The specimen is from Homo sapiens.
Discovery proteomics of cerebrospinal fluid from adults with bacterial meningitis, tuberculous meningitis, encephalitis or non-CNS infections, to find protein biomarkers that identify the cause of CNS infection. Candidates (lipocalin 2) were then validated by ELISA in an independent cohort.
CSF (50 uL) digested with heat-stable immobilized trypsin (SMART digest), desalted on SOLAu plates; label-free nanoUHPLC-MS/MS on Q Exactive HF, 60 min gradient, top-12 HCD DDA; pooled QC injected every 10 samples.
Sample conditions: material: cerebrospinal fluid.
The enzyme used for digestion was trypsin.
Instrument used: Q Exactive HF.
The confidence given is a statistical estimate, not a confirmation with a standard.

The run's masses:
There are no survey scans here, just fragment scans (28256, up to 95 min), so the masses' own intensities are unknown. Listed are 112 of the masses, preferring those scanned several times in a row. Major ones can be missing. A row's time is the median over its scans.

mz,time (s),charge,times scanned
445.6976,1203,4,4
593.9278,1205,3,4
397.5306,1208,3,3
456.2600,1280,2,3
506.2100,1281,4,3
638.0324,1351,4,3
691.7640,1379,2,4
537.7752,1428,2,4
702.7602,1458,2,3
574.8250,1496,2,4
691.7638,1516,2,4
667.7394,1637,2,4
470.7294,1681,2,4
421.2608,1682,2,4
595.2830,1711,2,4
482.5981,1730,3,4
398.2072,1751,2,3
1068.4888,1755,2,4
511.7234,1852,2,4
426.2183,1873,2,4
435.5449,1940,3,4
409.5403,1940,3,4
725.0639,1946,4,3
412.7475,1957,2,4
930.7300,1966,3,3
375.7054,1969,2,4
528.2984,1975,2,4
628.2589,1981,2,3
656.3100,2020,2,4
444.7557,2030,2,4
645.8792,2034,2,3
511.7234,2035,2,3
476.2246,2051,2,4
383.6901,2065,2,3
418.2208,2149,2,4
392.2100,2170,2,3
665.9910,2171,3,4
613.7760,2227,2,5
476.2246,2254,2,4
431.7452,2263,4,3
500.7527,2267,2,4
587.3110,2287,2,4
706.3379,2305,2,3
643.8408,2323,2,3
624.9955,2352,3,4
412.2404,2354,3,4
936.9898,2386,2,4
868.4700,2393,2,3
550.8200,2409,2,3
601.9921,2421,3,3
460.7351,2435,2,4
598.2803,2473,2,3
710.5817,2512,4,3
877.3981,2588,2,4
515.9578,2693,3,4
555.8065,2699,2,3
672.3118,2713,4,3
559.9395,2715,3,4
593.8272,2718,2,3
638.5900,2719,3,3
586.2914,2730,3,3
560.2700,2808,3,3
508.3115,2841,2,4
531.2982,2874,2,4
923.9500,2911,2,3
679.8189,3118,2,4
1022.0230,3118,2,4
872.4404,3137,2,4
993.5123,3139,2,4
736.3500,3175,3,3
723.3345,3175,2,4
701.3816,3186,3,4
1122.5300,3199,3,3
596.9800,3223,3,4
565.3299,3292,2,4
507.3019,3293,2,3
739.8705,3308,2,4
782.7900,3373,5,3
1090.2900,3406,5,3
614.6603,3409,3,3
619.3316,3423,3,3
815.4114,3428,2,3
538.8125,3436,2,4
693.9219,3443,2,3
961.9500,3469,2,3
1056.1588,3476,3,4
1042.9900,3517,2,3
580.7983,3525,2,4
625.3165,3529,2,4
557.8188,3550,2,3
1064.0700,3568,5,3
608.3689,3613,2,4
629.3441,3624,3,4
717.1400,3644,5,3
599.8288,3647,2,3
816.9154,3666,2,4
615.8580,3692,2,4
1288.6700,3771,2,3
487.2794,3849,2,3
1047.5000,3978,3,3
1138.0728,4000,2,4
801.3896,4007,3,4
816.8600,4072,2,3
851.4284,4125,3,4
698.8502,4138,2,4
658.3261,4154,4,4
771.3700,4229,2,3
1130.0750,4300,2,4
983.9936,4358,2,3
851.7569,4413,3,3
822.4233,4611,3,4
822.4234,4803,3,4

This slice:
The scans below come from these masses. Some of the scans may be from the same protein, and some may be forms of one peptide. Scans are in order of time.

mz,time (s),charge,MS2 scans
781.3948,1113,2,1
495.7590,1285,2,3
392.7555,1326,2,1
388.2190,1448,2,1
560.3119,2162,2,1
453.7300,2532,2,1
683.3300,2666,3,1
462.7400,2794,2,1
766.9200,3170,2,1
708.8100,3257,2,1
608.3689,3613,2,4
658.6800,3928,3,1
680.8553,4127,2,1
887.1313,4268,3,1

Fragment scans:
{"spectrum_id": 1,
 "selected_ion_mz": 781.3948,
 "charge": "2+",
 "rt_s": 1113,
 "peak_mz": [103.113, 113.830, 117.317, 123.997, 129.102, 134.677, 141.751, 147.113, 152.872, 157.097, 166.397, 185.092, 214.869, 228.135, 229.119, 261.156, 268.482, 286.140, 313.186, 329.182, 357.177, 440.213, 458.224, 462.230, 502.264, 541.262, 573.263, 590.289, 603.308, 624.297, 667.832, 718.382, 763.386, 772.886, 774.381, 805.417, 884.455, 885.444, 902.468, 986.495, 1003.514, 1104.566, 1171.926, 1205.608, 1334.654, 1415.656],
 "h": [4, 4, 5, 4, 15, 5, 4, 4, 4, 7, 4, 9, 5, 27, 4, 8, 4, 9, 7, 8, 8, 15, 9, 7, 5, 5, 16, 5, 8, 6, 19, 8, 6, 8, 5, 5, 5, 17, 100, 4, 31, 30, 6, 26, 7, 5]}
Sequence: AGVETTTPSKQSNNK
Posterior probability: 99%
Interpreted peaks:
- 129.102: y1-H2O
- 147.113: y1
- 157.097: internal GV
- 185.092: internal PS
- 228.135: b3
- 229.119: internal VE
- 261.156: y2
- 286.140: internal GVE
- 313.186: internal PSK
- 329.182: a4
- 357.177: b4
- 440.213: b5-H2O
- 458.224: b5
- 462.230: y4
- 502.264: y9²⁺
- 541.262: b6-H2O
- 573.263: y5-NH3
- 590.289: y5
- 603.308: y11²⁺
- 667.832: y12²⁺
- 718.382: y6
- 772.886: p-NH3²⁺
- 805.417: y7
- 884.455: y8-H2O
- 885.444: y8-NH3
- 902.468: y8
- 986.495: y9-NH3
- 1003.514: y9
- 1104.566: y10
- 1205.608: y11
- 1334.654: y12

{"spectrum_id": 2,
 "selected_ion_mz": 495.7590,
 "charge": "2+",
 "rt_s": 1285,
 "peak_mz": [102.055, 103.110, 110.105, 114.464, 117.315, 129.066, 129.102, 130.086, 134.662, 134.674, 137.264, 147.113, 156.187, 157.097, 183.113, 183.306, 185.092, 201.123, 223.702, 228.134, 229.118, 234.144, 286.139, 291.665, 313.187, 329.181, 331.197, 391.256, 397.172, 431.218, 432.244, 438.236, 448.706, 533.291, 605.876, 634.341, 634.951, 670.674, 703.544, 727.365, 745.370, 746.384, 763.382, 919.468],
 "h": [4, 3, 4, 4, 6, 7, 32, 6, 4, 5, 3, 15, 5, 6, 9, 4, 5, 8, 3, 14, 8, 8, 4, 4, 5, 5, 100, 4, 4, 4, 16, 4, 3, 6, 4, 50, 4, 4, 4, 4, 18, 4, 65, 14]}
Compared with scan 1, this peptide measures about 571.27 Da lighter. The peaks in common include that scan's b3 and y1. Moved by the same mass: that scan's y7 to 234.144 (y2 here), y8 to 331.197 (y3 here), y9 to 432.244 (y4 here), y10 to 533.291 (y5 here), y11 to 634.341 (y6 here).
Sequence: AGVETTTPSK
Posterior probability: 99%
Interpreted peaks:
- 102.055: imm. E
- 129.066: b2
- 129.102: y1-H2O
- 130.086: y1-NH3
- 147.113: y1
- 157.097: internal GV
- 185.092: internal PS
- 201.123: internal VE-CO
- 228.134: b3
- 229.118: internal VE
- 234.144: y2
- 286.139: internal GVE
- 313.187: y3-H2O
- 331.197: y3
- 432.244: y4
- 533.291: y5
- 634.341: y6
- 745.370: y7-H2O
- 763.382: y7
- 919.468: y9

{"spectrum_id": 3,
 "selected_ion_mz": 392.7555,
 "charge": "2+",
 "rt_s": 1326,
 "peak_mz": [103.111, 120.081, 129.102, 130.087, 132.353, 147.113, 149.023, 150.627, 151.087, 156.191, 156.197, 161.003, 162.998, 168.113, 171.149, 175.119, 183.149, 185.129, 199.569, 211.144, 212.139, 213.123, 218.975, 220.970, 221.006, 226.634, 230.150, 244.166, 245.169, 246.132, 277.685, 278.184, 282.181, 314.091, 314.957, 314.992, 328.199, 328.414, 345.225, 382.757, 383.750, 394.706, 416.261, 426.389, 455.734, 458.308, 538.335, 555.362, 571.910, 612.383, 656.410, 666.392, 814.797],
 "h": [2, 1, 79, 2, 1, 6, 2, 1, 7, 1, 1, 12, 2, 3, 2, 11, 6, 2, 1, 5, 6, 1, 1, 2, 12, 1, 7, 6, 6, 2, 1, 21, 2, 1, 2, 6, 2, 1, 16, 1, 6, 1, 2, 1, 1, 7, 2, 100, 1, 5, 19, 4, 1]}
Sequence: KTPIAVR
Posterior probability: 99%
Interpreted peaks:
- 175.119: y1
- 183.149: internal PI-CO
- 185.129: internal IA
- 211.144: internal PI
- 212.139: b2-H2O
- 213.123: b2-NH3
- 230.150: b2
- 278.184: y5²⁺
- 282.181: internal PIA
- 328.199: y3-NH3
- 345.225: y3
- 383.750: p-H2O²⁺
- 458.308: y4
- 538.335: y5-NH3
- 555.362: y5
- 656.410: y6

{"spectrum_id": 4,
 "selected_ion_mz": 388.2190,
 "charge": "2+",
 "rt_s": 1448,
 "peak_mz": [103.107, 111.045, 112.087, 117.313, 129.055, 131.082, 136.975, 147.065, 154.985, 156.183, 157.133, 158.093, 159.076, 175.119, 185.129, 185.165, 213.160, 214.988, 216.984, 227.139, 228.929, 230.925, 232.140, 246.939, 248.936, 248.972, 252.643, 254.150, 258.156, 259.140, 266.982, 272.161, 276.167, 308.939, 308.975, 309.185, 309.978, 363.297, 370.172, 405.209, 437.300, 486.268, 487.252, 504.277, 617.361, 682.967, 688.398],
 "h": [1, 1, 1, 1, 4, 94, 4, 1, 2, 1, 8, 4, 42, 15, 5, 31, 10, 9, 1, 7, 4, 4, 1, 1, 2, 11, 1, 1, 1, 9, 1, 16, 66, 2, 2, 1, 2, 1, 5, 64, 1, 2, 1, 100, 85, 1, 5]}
Sequence: SALVETR
Posterior probability: 99%
Interpreted peaks:
- 112.087: imm. R-NH3
- 131.082: a2
- 157.133: internal AL-CO
- 158.093: y1-NH3
- 159.076: b2
- 175.119: y1
- 185.129: internal AL
- 185.165: internal LV-CO
- 213.160: internal LV
- 252.643: y4²⁺
- 254.150: b3-H2O
- 258.156: y2-H2O
- 259.140: y2-NH3
- 272.161: b3
- 276.167: y2
- 309.185: y5²⁺
- 405.209: y3
- 486.268: y4-H2O
- 487.252: y4-NH3
- 504.277: y4
- 617.361: y5
- 688.398: y6

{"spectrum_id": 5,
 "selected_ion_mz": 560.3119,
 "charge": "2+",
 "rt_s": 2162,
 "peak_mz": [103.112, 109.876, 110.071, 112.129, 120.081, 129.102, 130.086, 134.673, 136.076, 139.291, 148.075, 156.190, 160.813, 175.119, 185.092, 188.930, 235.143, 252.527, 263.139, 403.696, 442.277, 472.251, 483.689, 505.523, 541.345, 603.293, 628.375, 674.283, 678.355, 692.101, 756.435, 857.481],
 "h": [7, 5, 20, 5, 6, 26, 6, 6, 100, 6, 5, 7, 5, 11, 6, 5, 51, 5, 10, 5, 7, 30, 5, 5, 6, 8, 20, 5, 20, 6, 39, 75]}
Sequence: VYTGASVLGPR
Posterior probability: 99%
Interpreted peaks:
- 136.076: imm. Y
- 175.119: y1
- 235.143: a2
- 263.139: b2
- 442.277: y4
- 541.345: y5
- 628.375: y6
- 756.435: y8
- 857.481: y9

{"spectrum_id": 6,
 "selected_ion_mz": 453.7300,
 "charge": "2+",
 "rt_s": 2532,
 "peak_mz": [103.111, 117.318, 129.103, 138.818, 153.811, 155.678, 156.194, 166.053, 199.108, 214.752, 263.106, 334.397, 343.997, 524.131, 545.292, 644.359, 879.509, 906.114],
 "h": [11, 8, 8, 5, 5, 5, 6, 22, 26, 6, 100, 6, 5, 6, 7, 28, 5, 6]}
Sequence: KWVMVPM[Oxidation]
Posterior probability: 98%
Interpreted peaks:
- 166.053: y1
- 199.108: y2-CH4SO
- 263.106: y2
- 545.292: b4
- 644.359: b5

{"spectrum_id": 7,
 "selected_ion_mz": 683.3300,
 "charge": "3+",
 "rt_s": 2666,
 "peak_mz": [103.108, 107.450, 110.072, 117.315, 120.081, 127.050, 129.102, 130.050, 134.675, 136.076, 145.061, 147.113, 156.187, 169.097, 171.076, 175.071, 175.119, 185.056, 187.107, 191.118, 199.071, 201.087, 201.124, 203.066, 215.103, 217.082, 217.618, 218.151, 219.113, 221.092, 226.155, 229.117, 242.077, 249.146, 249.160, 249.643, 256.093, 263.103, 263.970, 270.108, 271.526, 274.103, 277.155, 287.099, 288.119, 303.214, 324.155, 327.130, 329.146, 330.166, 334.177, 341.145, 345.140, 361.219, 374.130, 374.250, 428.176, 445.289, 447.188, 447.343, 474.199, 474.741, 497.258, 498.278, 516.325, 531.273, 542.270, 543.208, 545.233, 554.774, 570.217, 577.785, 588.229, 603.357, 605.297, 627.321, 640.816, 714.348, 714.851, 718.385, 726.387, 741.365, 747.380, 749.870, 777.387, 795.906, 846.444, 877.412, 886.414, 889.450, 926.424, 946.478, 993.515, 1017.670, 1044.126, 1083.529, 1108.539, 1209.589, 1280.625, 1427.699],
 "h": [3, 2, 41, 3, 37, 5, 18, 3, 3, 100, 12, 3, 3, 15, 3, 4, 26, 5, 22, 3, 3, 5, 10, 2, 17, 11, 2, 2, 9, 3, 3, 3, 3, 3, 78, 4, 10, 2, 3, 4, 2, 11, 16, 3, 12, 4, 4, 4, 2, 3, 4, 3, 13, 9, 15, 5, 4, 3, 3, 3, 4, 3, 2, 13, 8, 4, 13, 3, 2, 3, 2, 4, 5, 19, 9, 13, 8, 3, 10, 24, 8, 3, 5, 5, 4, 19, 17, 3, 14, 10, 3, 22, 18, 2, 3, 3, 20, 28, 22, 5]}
Sequence: none found

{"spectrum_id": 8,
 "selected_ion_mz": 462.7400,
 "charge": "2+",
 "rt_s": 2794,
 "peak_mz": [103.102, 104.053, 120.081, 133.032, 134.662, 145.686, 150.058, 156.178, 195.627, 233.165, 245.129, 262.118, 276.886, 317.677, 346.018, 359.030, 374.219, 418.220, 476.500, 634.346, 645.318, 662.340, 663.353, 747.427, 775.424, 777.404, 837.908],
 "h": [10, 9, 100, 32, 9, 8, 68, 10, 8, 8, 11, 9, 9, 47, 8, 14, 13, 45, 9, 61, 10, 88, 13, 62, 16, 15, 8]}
Sequence: FNRPFLM
Posterior probability: 98%
Interpreted peaks:
- 104.053: imm. M
- 120.081: imm. F
- 150.058: y1
- 245.129: internal PF
- 262.118: b2
- 418.220: b3
- 634.346: a5
- 645.318: b5-NH3
- 662.340: b5
- 747.427: a6
- 775.424: b6
- 777.404: y6

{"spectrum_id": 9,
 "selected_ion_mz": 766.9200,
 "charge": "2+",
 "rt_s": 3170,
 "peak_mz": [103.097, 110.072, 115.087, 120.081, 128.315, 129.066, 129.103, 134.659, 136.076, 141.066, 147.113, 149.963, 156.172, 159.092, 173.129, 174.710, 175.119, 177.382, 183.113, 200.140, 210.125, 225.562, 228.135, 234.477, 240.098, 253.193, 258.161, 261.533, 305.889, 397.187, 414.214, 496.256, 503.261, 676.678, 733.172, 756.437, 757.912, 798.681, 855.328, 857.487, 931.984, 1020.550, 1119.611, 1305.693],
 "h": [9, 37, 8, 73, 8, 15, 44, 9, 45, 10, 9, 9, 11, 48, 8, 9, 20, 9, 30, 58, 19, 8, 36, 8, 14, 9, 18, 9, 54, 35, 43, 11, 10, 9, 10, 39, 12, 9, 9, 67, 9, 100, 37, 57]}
Against scan 5, this peptide measures about 413.22 Da heavier. Shared peaks include that scan's y1, y8 and y9.
Sequence: QVWVYTGASVLGPR
Posterior probability: 90%
Interpreted peaks:
- 129.066: internal GA
- 136.076: imm. Y
- 159.092: imm. W
- 175.119: y1
- 200.140: a2
- 210.125: b2-H2O
- 228.135: b2
- 397.187: b3-NH3
- 414.214: b3
- 496.256: b4-NH3
- 756.437: y8
- 757.912: p-H2O²⁺
- 857.487: y9
- 1020.550: y10
- 1119.611: y11
- 1305.693: y12

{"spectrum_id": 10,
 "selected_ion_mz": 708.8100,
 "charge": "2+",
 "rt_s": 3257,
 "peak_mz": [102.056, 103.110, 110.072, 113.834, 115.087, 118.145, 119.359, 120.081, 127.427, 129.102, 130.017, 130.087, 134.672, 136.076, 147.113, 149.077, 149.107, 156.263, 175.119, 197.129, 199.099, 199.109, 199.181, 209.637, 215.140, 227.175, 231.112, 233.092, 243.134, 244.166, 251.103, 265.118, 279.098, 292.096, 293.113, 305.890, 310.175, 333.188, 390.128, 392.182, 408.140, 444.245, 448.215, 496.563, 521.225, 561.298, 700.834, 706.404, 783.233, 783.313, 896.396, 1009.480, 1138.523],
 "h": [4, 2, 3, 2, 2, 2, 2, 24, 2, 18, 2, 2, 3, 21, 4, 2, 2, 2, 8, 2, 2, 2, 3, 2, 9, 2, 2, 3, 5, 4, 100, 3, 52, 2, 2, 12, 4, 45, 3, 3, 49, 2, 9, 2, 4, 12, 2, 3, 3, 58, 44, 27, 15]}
Sequence: DYELLC[+119.0041]LDGTR
Posterior probability: 40%
Interpreted peaks:
- 102.056: imm. E
- 136.076: imm. Y
- 175.119: y1
- 199.181: internal LL-CO
- 215.140: internal EL-CO
- 227.175: internal LL
- 243.134: internal EL
- 251.103: a2
- 265.118: internal YE-CO
- 279.098: b2
- 293.113: internal YE
- 333.188: y3
- 390.128: b3-H2O
- 408.140: b3
- 448.215: y4
- 521.225: b4
- 561.298: y5
- 783.313: y6
- 896.396: y7
- 1009.480: y8
- 1138.523: y9

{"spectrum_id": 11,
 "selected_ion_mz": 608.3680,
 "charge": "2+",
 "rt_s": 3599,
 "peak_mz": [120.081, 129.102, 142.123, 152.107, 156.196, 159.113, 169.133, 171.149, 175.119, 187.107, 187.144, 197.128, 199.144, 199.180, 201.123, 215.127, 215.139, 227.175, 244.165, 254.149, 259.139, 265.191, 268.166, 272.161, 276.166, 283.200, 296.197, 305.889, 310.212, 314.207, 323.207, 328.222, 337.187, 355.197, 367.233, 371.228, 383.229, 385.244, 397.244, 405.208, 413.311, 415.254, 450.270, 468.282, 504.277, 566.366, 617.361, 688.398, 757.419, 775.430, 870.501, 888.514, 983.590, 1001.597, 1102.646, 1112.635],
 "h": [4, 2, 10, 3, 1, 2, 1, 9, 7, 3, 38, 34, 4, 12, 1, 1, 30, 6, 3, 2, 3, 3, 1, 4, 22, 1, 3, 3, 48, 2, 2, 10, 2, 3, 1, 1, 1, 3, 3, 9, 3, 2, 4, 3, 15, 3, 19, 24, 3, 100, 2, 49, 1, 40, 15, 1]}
Relative to scan 4, the neutral mass is about 440.30 Da heavier. Recurring here: that scan's y1, y2, y3, y4, y5 and y6.
Sequence: ITLLSALVETR
Posterior probability: 99%
Interpreted peaks:
- 175.119: y1
- 187.144: a2
- 197.128: b2-H2O
- 199.180: internal LL-CO
- 201.123: internal LS
- 215.139: b2
- 227.175: internal LL
- 254.149: internal LSA-H2O
- 259.139: y2-NH3
- 272.161: internal LSA
- 276.166: y2
- 296.197: internal LLS-H2O
- 310.212: b3-H2O
- 314.207: internal LLS
- 328.222: b3
- 371.228: internal SALV
- 385.244: internal LLSA
- 405.208: y3
- 415.254: internal TLLS
- 504.277: y4
- 617.361: y5
- 688.398: y6
- 757.419: y7-H2O
- 775.430: y7
- 870.501: y8-H2O
- 888.514: y8
- 983.590: y9-H2O
- 1001.597: y9
- 1102.646: y10

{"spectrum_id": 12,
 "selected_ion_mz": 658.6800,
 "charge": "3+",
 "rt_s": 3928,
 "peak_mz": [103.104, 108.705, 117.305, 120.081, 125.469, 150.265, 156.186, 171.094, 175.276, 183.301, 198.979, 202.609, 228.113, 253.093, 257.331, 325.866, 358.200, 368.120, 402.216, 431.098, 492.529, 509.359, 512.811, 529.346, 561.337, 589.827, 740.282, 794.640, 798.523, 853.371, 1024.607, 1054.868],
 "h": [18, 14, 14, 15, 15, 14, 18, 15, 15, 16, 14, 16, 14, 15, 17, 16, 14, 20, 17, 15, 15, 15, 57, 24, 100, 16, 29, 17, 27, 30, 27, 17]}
Sequence: DHDVGSELPPEGVLGALLR
Posterior probability: 90%
Interpreted peaks:
- 253.093: b2
- 368.120: b3
- 512.811: y10²⁺
- 529.346: y5
- 561.337: y11²⁺
- 740.282: b7
- 798.523: y8
- 853.371: b8
- 1024.607: y10

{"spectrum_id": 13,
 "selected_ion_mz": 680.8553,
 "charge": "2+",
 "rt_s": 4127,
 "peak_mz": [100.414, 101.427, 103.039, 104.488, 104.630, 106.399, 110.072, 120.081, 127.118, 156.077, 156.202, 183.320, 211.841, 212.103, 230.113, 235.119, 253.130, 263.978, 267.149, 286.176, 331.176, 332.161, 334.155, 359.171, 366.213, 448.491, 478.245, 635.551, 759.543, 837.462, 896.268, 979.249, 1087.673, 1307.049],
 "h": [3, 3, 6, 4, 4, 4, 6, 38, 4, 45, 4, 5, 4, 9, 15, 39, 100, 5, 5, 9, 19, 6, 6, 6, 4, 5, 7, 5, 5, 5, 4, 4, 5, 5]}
Sequence: AGTFFWSVVIPH
Posterior probability: 80%
Interpreted peaks:
- 110.072: imm. H
- 120.081: imm. F
- 156.077: y1
- 212.103: b3-H2O
- 230.113: b3
- 235.119: y2-H2O
- 253.130: y2
- 286.176: internal SVV
- 334.155: internal FW
- 359.171: b4-H2O
- 366.213: y3
- 837.462: y7

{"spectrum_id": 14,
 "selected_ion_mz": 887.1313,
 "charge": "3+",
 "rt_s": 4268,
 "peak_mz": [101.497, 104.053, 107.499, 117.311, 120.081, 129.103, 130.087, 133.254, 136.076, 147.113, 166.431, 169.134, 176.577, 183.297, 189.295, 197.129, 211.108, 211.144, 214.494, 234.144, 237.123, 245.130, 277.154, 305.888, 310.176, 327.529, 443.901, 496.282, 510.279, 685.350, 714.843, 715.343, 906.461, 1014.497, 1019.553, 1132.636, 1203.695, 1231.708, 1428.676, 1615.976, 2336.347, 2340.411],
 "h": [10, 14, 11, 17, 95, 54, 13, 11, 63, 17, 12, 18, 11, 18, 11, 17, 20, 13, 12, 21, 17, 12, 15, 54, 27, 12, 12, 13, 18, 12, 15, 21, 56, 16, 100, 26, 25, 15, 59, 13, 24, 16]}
Sequence: FNRPFLMIIVPTDTQNIFFMSK
Posterior probability: 90%
Interpreted peaks:
- 104.053: imm. M
- 120.081: imm. F
- 129.103: y1-H2O
- 130.087: y1-NH3
- 147.113: y1
- 169.134: internal VP-CO
- 197.129: internal VP
- 234.144: y2
- 245.130: internal PF
- 510.279: b8²⁺
- 714.843: y12²⁺
- 715.343: y12²⁺ iso1
- 906.461: b7
- 1014.497: y8
- 1019.553: b8
- 1132.636: b9
- 1231.708: b10
- 1428.676: y12

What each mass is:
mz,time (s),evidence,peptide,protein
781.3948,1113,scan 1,AGVETTTPSKQSNNK,IGLC2 (or a close relative)
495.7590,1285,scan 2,AGVETTTPSK,IGLC2 (or a close relative)
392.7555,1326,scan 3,KTPIAVR,CAT
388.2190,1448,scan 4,SALVETR,SERPINA3
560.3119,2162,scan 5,VYTGASVLGPR,MMP9
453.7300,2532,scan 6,KWVMVPM[Oxidation],SERPINA3
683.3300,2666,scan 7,unlabelled,-
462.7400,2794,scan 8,FNRPFLM,SERPINA3 (or a close relative)
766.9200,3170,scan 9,QVWVYTGASVLGPR,MMP9
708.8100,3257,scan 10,DYELLC[+119.0041]LDGTR (only a guess),"TF, if the peptide is right"
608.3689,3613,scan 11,ITLLSALVETR,SERPINA3
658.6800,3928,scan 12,DHDVGSELPPEGVLGALLR,PCSK1N
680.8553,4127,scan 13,AGTFFWSVVIPH (uncertain),"ENPP2, if the peptide is right"
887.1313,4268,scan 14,FNRPFLMIIVPTDTQNIFFMSK,SERPINA3

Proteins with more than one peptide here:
- Scans 1 and 2: 2 peptides of Immunoglobulin lambda constant 2 (IGLC2, P0DOY2). These scans cover residues 51-65 of its 106 residues. Each could also come from a close relative.
- Scans 4, 6, 8, 11 and 14: 5 peptides of Alpha-1-antichymotrypsin (SERPINA3, P01011). These scans cover residues 237-243, 380-390 and 395-416 of its 423 residues. 1 of the peptides could also come from a close relative.
- Scans 5 and 9: 2 peptides of Matrix metalloproteinase-9 (MMP9, P14780). These scans cover residues 586-599 of its 707 residues.